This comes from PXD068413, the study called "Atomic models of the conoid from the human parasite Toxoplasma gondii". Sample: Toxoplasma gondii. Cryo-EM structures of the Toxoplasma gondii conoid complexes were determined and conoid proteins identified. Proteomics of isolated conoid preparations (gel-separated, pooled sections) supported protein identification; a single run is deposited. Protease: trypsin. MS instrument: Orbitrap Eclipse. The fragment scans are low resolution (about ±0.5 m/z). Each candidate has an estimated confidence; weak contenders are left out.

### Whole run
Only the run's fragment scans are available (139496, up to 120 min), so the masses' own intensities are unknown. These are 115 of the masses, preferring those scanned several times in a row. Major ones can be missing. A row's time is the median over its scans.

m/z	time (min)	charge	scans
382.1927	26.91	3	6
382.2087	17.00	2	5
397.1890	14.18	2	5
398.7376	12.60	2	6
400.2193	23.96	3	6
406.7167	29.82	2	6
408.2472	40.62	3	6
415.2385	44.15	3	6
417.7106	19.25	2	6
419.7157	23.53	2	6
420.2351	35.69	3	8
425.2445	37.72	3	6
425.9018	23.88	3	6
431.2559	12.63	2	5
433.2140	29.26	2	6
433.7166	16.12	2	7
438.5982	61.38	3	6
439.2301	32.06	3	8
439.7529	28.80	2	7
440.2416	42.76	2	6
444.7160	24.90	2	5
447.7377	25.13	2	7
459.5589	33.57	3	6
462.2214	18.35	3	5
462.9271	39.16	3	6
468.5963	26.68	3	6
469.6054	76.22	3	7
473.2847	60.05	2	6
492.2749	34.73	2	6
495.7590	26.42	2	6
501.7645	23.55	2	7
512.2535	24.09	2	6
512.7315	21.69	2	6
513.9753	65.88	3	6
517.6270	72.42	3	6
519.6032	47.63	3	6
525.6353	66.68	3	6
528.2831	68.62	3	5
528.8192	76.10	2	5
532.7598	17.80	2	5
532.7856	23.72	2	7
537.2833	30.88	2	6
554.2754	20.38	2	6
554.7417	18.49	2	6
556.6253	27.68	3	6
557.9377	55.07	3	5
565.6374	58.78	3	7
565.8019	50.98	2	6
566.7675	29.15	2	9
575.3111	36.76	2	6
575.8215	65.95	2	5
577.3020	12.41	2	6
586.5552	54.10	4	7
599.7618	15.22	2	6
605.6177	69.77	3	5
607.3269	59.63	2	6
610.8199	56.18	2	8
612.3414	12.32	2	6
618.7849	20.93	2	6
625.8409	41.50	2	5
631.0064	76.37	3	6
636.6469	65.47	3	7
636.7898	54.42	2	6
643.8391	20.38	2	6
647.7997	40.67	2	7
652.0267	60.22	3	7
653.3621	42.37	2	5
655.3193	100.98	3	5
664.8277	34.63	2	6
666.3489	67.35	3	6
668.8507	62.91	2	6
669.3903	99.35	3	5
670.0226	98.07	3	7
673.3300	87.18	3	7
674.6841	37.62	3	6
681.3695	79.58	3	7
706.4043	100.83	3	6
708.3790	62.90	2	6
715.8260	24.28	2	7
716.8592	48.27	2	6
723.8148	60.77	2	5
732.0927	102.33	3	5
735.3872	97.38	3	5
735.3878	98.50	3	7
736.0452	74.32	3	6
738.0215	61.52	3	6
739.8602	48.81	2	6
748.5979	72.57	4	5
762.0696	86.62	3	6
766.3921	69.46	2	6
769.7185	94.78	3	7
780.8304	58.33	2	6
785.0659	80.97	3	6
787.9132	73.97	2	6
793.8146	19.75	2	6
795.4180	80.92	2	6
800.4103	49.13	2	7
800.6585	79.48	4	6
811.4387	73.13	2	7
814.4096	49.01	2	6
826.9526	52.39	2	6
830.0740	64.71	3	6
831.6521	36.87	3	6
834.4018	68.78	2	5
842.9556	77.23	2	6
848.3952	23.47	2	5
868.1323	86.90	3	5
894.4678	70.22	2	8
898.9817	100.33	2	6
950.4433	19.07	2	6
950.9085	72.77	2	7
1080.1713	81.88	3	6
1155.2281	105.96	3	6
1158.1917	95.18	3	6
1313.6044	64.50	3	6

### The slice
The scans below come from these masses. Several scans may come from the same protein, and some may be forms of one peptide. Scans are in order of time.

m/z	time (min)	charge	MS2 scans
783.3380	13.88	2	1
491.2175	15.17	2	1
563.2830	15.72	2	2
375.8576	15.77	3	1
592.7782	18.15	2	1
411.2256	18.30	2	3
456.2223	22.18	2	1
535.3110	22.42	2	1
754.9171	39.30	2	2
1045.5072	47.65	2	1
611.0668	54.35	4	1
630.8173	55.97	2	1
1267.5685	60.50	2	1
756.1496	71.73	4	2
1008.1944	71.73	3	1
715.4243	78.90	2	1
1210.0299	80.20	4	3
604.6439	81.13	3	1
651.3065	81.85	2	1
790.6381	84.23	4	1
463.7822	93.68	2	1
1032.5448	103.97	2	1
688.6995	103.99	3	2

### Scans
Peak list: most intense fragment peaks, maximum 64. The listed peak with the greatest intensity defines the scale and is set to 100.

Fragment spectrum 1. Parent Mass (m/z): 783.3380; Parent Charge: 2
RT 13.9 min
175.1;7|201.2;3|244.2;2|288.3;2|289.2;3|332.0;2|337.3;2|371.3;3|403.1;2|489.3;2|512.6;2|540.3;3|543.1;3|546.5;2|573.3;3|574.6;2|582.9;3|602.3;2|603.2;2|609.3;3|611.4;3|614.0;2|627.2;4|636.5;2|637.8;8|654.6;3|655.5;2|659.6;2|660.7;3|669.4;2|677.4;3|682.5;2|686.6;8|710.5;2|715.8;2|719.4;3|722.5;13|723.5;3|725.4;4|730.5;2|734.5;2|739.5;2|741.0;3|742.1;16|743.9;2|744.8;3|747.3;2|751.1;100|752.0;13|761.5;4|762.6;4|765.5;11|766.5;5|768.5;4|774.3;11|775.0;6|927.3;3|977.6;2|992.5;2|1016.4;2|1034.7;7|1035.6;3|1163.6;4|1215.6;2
Ranking:
  SDEAEGSESQASVGGR	secure
From: Transmembrane protein (TGME49_204340, S8F2P8)
Annotation: y3 at 289.2, y6 at 546.5, y8 at 761.5, y10 at 977.6, y11 at 1034.7, y12 at 1163.6, b3 at 332.0, b4 at 403.1, y4-NH3 at 371.3, precursor-H2O^2 at 774.3, y11+i at 1035.6

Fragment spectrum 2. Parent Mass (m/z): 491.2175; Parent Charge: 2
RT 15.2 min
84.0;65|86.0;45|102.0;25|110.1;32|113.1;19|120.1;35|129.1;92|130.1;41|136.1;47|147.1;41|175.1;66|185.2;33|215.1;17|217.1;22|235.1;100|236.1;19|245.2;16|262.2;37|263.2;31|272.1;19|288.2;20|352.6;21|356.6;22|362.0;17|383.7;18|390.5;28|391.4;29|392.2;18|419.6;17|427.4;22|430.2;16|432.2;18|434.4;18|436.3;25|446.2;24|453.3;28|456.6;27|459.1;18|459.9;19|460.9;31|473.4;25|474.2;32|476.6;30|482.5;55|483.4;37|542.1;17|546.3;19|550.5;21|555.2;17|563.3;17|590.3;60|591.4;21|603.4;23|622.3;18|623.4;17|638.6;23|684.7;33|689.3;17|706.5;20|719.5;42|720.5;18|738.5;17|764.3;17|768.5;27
Ranking:
  DFEAQESR	secure
From: Transmembrane protein (TGME49_204340, S8F2P8)
Annotation: y1 at 175.1, y2 at 262.2, y3 at 391.4, y5 at 590.3, y6 at 719.5, b3 at 392.2, a2 at 235.1, b2-H2O or y2-NH3 at 245.2, precursor-H2O^2 at 482.5, immonium F at 120.1, y6+i at 720.5

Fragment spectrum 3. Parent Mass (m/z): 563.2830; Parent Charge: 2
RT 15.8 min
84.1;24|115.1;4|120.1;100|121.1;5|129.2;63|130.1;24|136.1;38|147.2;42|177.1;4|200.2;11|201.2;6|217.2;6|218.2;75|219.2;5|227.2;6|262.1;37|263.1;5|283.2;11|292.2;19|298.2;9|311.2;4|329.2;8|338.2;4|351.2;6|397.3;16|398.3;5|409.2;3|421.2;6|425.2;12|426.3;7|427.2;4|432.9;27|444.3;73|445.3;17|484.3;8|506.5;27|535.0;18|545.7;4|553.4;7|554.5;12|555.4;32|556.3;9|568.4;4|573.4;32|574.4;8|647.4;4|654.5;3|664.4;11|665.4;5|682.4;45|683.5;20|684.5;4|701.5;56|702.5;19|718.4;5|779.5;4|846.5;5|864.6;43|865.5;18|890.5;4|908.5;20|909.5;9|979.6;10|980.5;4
Ranking:
  GGFYKEPEAK	secure
From: Ribosomal protein RPL7 (RPL7, A0A125YUF7)
Annotation: y1 at 147.2, y2 at 218.2, y4 at 444.3, y5 at 573.4, y6 at 701.5, y6^2 at 351.2, y7 at 864.6, y7^2 at 432.9, y8^2 at 506.5, y9^2 at 535.0, b2 at 115.1, b3 at 262.1, b4 at 425.2, b5 at 553.4, b6 at 682.4, b7 at 779.5, b8 at 908.5, b9 at 979.6, y1-H2O at 129.2, y2-H2O at 200.2, y3-H2O at 329.2, y7-H2O at 846.5, b6-H2O at 664.4, b8-H2O at 890.5, a4 at 397.3, a6 at 654.5, precursor-H2O^2 at 554.5, immonium F at 120.1, immonium Y at 136.1, y4+i at 445.3, y5+i at 574.4, y6+i at 702.5, y7+i at 865.5, b8+i at 909.5, b9+i at 980.5

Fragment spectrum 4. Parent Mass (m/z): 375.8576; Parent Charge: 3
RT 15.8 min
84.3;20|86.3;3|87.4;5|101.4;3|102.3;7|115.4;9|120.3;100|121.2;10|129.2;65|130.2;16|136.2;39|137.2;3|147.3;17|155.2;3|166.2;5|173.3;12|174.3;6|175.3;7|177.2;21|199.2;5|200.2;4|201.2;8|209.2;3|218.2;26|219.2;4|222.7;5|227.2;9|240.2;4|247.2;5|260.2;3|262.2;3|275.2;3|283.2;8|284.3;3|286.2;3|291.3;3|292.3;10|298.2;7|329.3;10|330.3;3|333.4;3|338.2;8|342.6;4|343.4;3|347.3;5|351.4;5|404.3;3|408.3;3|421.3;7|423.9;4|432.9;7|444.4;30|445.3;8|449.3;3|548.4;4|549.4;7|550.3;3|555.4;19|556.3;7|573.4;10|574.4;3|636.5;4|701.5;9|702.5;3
The same neutral mass as scan 3, at another charge and at about the same time. The peaks in common include scan 3's b3, y1, y2, y4, y5, y6 and y7^2.
Ranking:
  GGFYKEPEAK	secure
From: Ribosomal protein RPL7 (RPL7, A0A125YUF7)
Annotation: y1 at 147.3, y2 at 218.2, y3 at 347.3, y4 at 444.4, y5 at 573.4, y6 at 701.5, y7^2 at 432.9, b3 at 262.2, y1-H2O at 129.2, y2-NH3 at 201.2, y3-H2O at 329.3, y5-H2O at 555.4, immonium F at 120.3, immonium Y at 136.2, y4+i at 445.3, y5+i at 574.4, y6+i at 702.5

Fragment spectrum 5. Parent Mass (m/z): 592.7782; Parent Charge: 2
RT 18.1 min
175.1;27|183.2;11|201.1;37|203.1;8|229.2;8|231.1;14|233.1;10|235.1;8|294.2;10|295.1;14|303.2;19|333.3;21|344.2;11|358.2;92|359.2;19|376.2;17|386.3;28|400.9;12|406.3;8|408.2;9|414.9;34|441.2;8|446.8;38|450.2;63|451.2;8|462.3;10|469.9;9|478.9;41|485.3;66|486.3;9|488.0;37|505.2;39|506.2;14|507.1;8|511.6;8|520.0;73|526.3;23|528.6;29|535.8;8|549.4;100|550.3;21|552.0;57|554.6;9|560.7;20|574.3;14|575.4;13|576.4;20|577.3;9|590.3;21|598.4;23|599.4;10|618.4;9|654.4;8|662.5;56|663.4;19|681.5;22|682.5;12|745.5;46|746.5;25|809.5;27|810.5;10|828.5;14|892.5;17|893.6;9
Ranking: no reliable match

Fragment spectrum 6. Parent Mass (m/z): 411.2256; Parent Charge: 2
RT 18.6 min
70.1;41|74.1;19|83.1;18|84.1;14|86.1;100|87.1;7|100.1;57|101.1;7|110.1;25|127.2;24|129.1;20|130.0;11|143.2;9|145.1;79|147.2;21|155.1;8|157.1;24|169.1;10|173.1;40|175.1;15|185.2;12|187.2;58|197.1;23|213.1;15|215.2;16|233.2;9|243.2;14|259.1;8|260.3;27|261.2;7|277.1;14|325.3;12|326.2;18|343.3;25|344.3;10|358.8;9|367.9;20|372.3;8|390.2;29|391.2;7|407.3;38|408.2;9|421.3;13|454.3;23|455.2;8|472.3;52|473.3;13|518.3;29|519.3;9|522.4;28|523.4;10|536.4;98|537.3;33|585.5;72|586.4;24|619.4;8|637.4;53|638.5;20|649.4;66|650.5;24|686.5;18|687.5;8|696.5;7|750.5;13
Ranking:
  ATIEM[Oxidation]LK	secure
From: Ribosomal protein RPL7 (RPL7, A0A125YUF7)
Annotation: y1 at 147.2, y2 at 260.3, y3 at 407.3, y4 at 536.4, y5 at 649.4, y5^2 at 325.3, y6 at 750.5, b2 at 173.1, y2-NH3 at 243.2, y3-NH3 at 390.2, y4-H2O at 518.3, b2-H2O at 155.1, a2 at 145.1, immonium L/I at 86.1, y3-NH3+i at 391.2, y3+i at 408.2, y4+i at 537.3, y5+i at 650.5

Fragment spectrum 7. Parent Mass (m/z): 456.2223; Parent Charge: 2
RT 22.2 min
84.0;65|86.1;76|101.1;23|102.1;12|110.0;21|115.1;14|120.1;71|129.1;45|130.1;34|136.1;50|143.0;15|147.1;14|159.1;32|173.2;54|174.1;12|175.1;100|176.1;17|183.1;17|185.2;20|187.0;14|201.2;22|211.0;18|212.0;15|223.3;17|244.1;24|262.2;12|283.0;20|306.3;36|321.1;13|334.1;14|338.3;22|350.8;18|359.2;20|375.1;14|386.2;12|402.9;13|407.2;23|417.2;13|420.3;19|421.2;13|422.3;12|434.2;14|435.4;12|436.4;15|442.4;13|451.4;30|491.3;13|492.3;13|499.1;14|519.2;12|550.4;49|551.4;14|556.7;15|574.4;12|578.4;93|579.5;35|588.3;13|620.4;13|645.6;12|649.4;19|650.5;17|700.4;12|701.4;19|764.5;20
Ranking:
  FWSAASSR	probable
From: Transmembrane protein (TGME49_204340, S8F2P8)
Annotation: y1 at 175.1, y2 at 262.2, y4 at 420.3, y5 at 491.3, y6 at 578.4, y7 at 764.5, b2 at 334.1, a2 at 306.3, immonium W at 159.1, y6+i at 579.5

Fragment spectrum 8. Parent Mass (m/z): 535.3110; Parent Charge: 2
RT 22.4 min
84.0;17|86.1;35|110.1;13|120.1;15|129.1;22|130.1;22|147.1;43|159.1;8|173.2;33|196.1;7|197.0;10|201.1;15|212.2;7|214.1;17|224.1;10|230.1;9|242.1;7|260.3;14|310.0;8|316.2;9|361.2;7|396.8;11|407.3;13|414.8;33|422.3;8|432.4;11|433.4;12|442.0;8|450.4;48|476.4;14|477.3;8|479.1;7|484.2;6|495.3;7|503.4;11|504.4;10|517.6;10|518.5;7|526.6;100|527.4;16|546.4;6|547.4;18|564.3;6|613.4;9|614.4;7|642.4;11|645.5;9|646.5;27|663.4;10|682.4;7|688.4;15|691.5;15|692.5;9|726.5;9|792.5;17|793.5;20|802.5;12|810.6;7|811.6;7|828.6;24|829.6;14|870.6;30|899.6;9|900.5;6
Ranking:
  QLHNAVFIK	secure
From: Ribosomal protein RPL7 (RPL7, A0A125YUF7)
Annotation: y1 at 147.1, y2 at 260.3, y3 at 407.3, y6 at 691.5, y7 at 828.6, y7^2 at 414.8, b2 at 242.1, b5 at 564.3, b6 at 663.4, y1-H2O at 129.1, y1-NH3 at 130.1, b2-H2O at 224.1, b3-H2O at 361.2, b4-NH3 at 476.4, b5-H2O at 546.4, b5-NH3 at 547.4, b6-H2O at 645.5, b6-NH3 at 646.5, b7-H2O at 792.5, b7-NH3 at 793.5, a2 at 214.1, precursor-H2O^2 at 526.6, immonium L/I at 86.1, immonium H at 110.1, immonium F at 120.1, y6+i at 692.5, y7+i at 829.6

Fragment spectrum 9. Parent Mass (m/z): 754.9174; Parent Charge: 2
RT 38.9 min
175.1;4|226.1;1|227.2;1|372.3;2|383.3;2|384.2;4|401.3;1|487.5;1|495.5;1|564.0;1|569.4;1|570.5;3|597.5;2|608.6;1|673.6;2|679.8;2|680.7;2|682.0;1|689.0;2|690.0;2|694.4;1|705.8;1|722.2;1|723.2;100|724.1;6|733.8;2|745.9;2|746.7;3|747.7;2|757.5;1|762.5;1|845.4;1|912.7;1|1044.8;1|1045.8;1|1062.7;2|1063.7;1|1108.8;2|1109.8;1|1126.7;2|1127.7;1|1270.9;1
Ranking:
  LLRPM[Oxidation]EGVPVPER	probable
From: Ribosomal protein RPL7 (RPL7, A0A125YUF7)
Annotation: y1 at 175.1, y3-NH3 at 384.2

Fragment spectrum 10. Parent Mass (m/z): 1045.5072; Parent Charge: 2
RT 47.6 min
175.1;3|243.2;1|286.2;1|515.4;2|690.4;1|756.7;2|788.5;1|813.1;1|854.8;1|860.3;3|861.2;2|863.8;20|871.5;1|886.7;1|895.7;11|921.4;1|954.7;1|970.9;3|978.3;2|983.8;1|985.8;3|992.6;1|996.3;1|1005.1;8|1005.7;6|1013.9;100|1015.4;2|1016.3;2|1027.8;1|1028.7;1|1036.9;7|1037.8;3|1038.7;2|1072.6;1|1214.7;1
Ranking:
  KGDWGNREEM[Oxidation]INELVQR	probable
From: Ribosomal protein RPL7 (RPL7, A0A125YUF7)
Annotation: y1 at 175.1, y4 at 515.4, y14^2 at 895.7

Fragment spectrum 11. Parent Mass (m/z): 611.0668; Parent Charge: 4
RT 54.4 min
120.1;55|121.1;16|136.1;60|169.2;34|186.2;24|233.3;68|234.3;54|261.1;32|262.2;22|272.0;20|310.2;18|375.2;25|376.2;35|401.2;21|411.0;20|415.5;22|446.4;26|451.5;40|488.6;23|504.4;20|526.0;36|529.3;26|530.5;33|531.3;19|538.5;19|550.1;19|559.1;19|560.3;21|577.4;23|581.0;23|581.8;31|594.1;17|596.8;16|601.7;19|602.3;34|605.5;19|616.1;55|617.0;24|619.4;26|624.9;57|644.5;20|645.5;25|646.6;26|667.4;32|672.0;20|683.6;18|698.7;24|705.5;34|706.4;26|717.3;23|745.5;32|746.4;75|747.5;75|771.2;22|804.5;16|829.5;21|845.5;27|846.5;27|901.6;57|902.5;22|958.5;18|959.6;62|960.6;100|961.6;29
Ranking:
  RPIHDPIFGQSYEPVQETTVK	secure
From: Transmembrane protein (TGME49_204340, S8F2P8)
Annotation: y5 at 577.4, y6 at 705.5, y7 at 804.5, y8 at 901.6, y8^2 at 451.5, b4 at 504.4, b5 at 619.4, b5^2 at 310.2, b7 at 829.5, b7^2 at 415.5, b10^2 at 581.8, b11^2 at 624.9, b13^2 at 771.2, y5-NH3 at 560.3, b8-H2O at 958.5, immonium F at 120.1, immonium Y at 136.1, y8+i at 902.5

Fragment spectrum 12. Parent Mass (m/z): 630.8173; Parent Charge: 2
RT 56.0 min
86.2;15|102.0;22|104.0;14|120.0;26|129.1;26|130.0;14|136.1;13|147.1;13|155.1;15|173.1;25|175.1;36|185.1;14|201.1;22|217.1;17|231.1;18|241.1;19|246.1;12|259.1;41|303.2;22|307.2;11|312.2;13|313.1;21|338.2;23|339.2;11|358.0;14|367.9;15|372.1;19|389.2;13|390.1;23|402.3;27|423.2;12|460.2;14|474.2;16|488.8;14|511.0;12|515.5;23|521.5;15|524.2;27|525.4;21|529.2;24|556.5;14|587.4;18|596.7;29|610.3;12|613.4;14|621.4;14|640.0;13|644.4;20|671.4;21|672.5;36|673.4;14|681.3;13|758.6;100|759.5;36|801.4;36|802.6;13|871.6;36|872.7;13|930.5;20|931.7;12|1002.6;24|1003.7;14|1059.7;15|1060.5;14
Ranking:
  EEMINELVQR	secure
From: Ribosomal protein RPL7 (RPL7, A0A125YUF7)
Annotation: y1 at 175.1, y2 at 303.2, y3 at 402.3, y4 at 515.5, y5 at 644.4, y6 at 758.6, y7 at 871.6, y8 at 1002.6, b2 at 259.1, b3 at 390.1, b2-H2O at 241.1, b3-H2O at 372.1, a1 at 102.0, a2 at 231.1, a8 at 930.5, immonium L/I at 86.2, immonium M at 104.0, y6+i at 759.5, y7+i at 872.7, y8+i at 1003.7

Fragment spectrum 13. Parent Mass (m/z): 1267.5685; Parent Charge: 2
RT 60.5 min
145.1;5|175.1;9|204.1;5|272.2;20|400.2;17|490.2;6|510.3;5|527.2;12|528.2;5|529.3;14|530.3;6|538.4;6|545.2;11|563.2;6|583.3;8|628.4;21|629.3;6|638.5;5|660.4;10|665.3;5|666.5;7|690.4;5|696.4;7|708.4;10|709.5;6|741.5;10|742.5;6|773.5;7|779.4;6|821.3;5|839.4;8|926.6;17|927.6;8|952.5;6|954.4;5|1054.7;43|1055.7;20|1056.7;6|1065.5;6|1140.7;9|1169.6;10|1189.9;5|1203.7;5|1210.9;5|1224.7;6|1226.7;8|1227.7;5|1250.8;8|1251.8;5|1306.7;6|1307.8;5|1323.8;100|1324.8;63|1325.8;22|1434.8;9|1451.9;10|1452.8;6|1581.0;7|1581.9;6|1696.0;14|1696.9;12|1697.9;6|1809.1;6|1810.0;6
Ranking:
  SSDGSEYLDEQPGDGAGQIVEQPR	secure
From: Transmembrane protein (TGME49_204340, S8F2P8)
Annotation: y3 at 400.2, y4 at 529.3, y5 at 628.4, y6 at 741.5, y8 at 926.6, y10 at 1054.7, y11 at 1169.6, y12 at 1226.7, y13 at 1323.8, y14 at 1451.9, y15 at 1581.0, y16 at 1696.0, y17 at 1809.1, b6 at 563.2, b8 at 839.4, b9 at 954.4, y13-NH3 at 1306.7, y14-NH3 at 1434.8, b6-H2O at 545.2, b7-H2O at 708.4, b8-H2O at 821.3, b10-H2O at 1065.5, b2 or y1 at 175.1, y2 or b3-H2O at 272.2, y4+i at 530.3, y5+i at 629.3, b7-H2O+i at 709.5, y6+i at 742.5, y8+i at 927.6, y10+i at 1055.7, y12+i at 1227.7, y13-NH3+i at 1307.8, y13+i at 1324.8, y14+i at 1452.8, y15+i at 1581.9, y16+i at 1696.9, y17+i at 1810.0

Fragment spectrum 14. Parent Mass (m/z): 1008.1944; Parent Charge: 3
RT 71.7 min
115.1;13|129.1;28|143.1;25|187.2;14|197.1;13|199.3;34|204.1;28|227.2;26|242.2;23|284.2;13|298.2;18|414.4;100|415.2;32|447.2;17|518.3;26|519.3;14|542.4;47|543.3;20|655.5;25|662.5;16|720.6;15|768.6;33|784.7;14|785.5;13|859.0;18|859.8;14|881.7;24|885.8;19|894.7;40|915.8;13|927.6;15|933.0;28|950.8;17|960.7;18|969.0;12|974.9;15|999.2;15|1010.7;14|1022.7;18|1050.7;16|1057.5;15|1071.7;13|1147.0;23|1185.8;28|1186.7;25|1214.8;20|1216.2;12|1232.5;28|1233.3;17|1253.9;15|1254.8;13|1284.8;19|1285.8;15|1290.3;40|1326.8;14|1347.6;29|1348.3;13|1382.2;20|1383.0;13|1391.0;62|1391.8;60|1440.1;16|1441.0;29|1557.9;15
Ranking:
  AAVSDDGDAVRPTVVEGEDQ[Deamidated]ELLLKPIGK	probable
From: Transmembrane protein (TGME49_204340, S8F2P8)
Annotation: y2 at 204.1, y4 at 414.4, y5 at 542.4, y6 at 655.5, y7 at 768.6, y8 at 881.7, y9 at 1010.7, y21^2 at 1147.0, y24^2 at 1290.3, y25^2 at 1347.6, y26^2 at 1391.0, y27^2 at 1441.0, b2 at 143.1, b3 at 242.2, b11 at 1057.5, b21^2 at 1071.7, y1-H2O at 129.1, y26-H2O^2 at 1382.2, a2 at 115.1, y4+i at 415.2, y5+i at 543.3

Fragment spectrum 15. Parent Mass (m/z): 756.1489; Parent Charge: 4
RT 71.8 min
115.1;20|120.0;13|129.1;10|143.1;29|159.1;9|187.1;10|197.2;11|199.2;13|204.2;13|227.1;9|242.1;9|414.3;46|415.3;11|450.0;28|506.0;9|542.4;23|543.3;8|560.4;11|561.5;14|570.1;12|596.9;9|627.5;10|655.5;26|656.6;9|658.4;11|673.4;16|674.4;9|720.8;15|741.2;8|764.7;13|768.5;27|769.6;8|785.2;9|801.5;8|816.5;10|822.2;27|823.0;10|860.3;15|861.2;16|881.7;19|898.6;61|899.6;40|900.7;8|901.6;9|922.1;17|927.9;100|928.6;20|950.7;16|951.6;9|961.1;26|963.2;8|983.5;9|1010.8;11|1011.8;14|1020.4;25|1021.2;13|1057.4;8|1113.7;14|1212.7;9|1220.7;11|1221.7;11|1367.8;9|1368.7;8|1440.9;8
Relative to scan 14, this peptide measures about 0.99 Da lighter. Shared peaks include scan 14's b11, y2, y4, y5, y6, y7, y8 and y9.
Ranking:
  AAVSDDGDAVRPTVVEGEDQELLLKPIGK	secure
From: Transmembrane protein (TGME49_204340, S8F2P8)
Annotation: y2 at 204.2, y3^2 at 159.1, y4 at 414.3, y5 at 542.4, y6 at 655.5, y7 at 768.5, y8 at 881.7, y9 at 1010.8, y9^2 at 506.0, y10^2 at 570.1, y11^2 at 627.5, y14^2 at 785.2, y21^3 at 764.7, y24^3 at 860.3, y25^3 at 898.6, y26^3 at 927.9, b2 at 143.1, b3 at 242.1, b10 at 901.6, b11 at 1057.4, y1-H2O at 129.1, a2 at 115.1, y4+i at 415.3, y5+i at 543.3, y6+i at 656.6, y7+i at 769.6

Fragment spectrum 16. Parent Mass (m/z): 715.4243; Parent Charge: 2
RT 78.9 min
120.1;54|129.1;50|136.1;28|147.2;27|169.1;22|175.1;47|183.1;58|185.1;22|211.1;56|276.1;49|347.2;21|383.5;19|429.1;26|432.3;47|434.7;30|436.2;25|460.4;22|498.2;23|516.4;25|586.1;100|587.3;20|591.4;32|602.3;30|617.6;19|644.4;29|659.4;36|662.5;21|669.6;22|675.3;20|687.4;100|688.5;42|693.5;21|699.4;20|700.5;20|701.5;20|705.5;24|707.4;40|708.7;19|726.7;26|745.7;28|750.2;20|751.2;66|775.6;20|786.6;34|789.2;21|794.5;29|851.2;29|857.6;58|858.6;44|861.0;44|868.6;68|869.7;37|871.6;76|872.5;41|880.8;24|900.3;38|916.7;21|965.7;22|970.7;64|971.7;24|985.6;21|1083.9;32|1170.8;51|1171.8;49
Ranking:
  FGAALLAVPAVSSVK	secure
From: Family UPF0007 protein (TGME49_306260, S8G6W2)
Annotation: y1 at 147.2, y7 at 687.4, y8 at 786.6, y9 at 857.6, y10 at 970.7, y11 at 1083.9, b3 at 276.1, b4 at 347.2, b5 at 460.4, b7 at 644.4, y1-H2O at 129.1, y7-H2O at 669.6, y7+i at 688.5, y10+i at 971.7

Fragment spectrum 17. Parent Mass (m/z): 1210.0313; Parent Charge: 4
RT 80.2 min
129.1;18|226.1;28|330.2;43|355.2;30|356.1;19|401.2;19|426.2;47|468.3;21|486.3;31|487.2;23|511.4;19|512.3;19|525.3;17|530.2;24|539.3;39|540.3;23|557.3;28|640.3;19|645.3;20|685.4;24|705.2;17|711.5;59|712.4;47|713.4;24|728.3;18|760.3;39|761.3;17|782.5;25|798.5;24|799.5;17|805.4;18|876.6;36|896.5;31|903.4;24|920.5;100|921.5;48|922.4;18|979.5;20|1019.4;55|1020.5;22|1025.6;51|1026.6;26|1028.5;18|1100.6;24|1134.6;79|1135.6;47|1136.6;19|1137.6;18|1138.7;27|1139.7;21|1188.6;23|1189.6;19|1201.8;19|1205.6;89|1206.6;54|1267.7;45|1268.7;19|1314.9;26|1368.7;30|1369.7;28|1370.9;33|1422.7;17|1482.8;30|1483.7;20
Ranking: no confident match

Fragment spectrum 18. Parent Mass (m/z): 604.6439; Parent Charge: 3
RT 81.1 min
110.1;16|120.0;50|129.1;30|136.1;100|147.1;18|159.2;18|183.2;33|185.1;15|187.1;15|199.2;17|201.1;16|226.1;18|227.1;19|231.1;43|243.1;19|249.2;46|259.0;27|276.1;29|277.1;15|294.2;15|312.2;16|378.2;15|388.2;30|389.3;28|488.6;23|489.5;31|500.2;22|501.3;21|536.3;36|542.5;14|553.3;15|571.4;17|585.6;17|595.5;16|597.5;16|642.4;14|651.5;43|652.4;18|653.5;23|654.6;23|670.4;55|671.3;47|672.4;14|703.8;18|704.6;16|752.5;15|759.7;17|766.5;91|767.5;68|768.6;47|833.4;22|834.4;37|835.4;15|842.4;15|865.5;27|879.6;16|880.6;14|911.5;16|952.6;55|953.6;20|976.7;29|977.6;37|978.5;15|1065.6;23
Ranking:
  EFEVNKLSVDDFLTR	secure
From: Transmembrane protein (TGME49_204340, S8F2P8)
Annotation: y2 at 276.1, y3 at 389.3, y4 at 536.3, y5 at 651.5, y6 at 766.5, y7 at 865.5, y8 at 952.6, y9 at 1065.6, y10^2 at 597.5, y11^2 at 654.6, a2 at 249.2, a3 at 378.2, immonium F at 120.0, y5+i at 652.4, y8+i at 953.6

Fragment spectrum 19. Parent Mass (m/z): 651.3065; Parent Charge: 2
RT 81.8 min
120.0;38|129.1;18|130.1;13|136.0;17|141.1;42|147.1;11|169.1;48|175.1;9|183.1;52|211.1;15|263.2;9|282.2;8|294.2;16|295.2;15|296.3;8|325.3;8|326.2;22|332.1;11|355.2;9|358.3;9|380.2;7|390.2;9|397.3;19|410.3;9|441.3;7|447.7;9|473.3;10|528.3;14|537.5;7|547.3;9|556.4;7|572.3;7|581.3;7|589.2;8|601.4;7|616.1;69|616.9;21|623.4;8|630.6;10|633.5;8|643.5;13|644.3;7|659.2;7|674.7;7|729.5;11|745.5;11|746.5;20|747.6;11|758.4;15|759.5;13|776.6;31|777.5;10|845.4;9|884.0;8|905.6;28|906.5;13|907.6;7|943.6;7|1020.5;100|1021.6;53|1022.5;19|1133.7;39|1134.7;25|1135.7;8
Ranking:
  APIDFDDSFFK	secure
From: Ubiquitin-like domain-containing protein (TGME49_266970, S8EVY2)
Annotation: y1 at 147.1, y2 at 294.2, y3 at 441.3, y4 at 528.3, y5 at 643.5, y6 at 758.4, y7 at 905.6, y8 at 1020.5, y9 at 1133.7, y10^2 at 616.1, b2 at 169.1, b3 at 282.2, b4 at 397.3, a2 at 141.1, immonium F at 120.0, y7+i at 906.5, y8+i at 1021.6, y9+i at 1134.7

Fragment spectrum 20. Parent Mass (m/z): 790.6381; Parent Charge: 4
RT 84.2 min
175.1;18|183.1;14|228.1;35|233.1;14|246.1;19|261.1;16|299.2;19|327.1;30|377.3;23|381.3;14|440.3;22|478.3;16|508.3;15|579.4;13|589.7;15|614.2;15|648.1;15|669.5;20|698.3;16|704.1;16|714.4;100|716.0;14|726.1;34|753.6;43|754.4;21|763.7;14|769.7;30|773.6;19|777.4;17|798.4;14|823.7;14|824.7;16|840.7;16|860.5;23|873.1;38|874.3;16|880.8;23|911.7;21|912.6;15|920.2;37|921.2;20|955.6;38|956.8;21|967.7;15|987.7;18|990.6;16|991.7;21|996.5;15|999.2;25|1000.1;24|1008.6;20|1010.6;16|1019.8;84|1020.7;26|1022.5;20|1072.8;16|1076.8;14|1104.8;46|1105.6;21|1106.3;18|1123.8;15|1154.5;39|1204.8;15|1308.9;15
Ranking: unidentified

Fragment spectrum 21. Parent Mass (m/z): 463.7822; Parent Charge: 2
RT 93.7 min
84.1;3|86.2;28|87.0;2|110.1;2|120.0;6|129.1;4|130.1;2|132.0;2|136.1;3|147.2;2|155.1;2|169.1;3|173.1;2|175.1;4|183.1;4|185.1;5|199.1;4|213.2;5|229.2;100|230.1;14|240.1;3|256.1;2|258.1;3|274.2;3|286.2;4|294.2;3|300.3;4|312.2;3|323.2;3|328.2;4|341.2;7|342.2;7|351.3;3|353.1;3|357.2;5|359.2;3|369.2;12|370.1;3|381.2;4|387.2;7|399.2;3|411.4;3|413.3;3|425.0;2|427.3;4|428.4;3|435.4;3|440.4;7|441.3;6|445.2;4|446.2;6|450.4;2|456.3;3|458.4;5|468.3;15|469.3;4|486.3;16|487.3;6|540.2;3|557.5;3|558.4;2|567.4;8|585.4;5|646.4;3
Ranking:
  EGSLVVIPL	secure
From: Ubiquitin-like domain-containing protein (TGME49_266970, S8EVY2)
Annotation: y2 at 229.2, b3 at 274.2, b4 at 387.2, b5 at 486.3, b6 at 585.4, b2-H2O at 169.1, b3-H2O at 256.1, b4-H2O at 369.2, b5-H2O at 468.3, b6-H2O at 567.4, immonium L/I at 86.2, b4-H2O+i at 370.1, b5-H2O+i at 469.3, b5+i at 487.3

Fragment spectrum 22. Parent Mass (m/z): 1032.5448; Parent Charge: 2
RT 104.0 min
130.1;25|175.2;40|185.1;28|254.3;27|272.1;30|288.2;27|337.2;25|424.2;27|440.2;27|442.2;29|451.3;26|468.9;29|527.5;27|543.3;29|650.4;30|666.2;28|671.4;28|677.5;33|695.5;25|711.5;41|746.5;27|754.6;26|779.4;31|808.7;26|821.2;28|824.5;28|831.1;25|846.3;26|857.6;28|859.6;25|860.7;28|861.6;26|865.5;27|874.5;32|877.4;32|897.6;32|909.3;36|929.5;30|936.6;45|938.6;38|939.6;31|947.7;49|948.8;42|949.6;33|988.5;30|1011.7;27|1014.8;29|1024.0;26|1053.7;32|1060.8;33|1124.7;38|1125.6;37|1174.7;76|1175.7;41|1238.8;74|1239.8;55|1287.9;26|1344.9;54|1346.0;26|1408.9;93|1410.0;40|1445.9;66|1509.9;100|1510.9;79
Ranking:
  LGPSSLTGLNADNILM[Oxidation]YIR	secure
From: Ubiquitin-like domain-containing protein (TGME49_266970, S8EVY2)
Annotation: y1 at 175.2, y2 at 288.2, y3 at 451.3, y5 at 711.5, y6 at 824.5, y7 at 938.6, y8 at 1053.7, y9 at 1124.7, y10 at 1238.8, y12 at 1408.9, y13 at 1509.9, y17^2 at 947.7, b5 at 442.2, b11 at 1011.7, y13-H2O^2 at 746.5, b4-H2O at 337.2, b5-H2O at 424.2, b8-H2O at 695.5, b9-H2O at 808.7, a6 at 527.5, y10+i at 1239.8, y12+i at 1410.0, y13+i at 1510.9

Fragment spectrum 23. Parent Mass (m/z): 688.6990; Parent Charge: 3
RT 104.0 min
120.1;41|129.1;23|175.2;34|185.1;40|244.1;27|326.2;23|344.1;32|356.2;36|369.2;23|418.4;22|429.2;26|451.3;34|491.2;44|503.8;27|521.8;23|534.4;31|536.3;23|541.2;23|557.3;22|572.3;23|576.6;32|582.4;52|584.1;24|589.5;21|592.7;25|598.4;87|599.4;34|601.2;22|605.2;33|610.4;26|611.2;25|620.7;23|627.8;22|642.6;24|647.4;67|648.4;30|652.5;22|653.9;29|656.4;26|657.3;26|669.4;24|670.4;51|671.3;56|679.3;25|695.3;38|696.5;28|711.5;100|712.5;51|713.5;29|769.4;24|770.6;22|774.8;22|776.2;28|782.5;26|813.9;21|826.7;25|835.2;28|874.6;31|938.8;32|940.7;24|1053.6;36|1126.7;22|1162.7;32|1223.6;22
The same neutral mass as scan 22, in a different charge state and at about the same time. Shared peaks include scan 22's y1, y3, y5 and y8.
Ranking:
  LGPSSLTGLNADNILM[Oxidation]YIR	secure
From: Ubiquitin-like domain-containing protein (TGME49_266970, S8EVY2)
Annotation: y1 at 175.2, y3 at 451.3, y4 at 598.4, y5 at 711.5, y8 at 1053.6, b7 at 656.4, b9 at 826.7, b10 at 940.7, b12 at 1126.7, y7 or y17-H2O^2 at 938.8, y4+i at 599.4, y5+i at 712.5

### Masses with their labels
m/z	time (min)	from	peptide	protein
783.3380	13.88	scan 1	SDEAEGSESQASVGGR	Transmembrane protein (S8F2P8)
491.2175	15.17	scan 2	DFEAQESR	Transmembrane protein (S8F2P8)
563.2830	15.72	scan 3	GGFYKEPEAK	RPL7
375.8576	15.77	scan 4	GGFYKEPEAK	RPL7
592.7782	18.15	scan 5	unknown	-
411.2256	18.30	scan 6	ATIEM[Oxidation]LK	RPL7
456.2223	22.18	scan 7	FWSAASSR	Transmembrane protein (S8F2P8)
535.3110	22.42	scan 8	QLHNAVFIK	RPL7
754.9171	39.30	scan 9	LLRPM[Oxidation]EGVPVPER	RPL7
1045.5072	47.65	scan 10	KGDWGNREEM[Oxidation]INELVQR	RPL7
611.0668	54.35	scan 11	RPIHDPIFGQSYEPVQETTVK	Transmembrane protein (S8F2P8)
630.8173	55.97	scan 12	EEMINELVQR	RPL7
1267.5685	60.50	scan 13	SSDGSEYLDEQPGDGAGQIVEQPR	Transmembrane protein (S8F2P8)
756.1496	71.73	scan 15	AAVSDDGDAVRPTVVEGEDQELLLKPIGK	Transmembrane protein (S8F2P8)
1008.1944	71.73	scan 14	AAVSDDGDAVRPTVVEGEDQ[Deamidated]ELLLKPIGK	Transmembrane protein (S8F2P8)
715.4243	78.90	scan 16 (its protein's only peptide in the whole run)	FGAALLAVPAVSSVK	Family UPF0007 protein (S8G6W2) (rests on one peptide)
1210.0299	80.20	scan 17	unknown	-
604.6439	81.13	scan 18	EFEVNKLSVDDFLTR	Transmembrane protein (S8F2P8)
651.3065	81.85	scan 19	APIDFDDSFFK	Ubiquitin-like domain-containing protein (S8EVY2)
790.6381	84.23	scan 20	unknown	-
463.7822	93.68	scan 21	EGSLVVIPL	Ubiquitin-like domain-containing protein (S8EVY2)
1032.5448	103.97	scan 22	LGPSSLTGLNADNILM[Oxidation]YIR	Ubiquitin-like domain-containing protein (S8EVY2)
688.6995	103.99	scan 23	LGPSSLTGLNADNILM[Oxidation]YIR	Ubiquitin-like domain-containing protein (S8EVY2)

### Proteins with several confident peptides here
- Scans 1, 2, 7, 11, 13, 14, 15 and 18: 7 peptides of Transmembrane protein (TGME49_204340, S8F2P8). These scans cover residues 98-137, 164-192, 319-326, 386-400, 556-576 and 606-613 of its 877 residues.
- Scans 3, 4, 6, 8, 9, 10 and 12: 6 peptides of Ribosomal protein RPL7 (RPL7, A0A125YUF7). These scans cover residues 9-21, 83-92, 120-128, 132-138 and 240-256 of its 258 residues.
- Scans 19, 21, 22 and 23: 3 peptides of Ubiquitin-like domain-containing protein (TGME49_266970, S8EVY2). These scans cover residues 92-102, 153-171 and 298-306 of its 306 residues.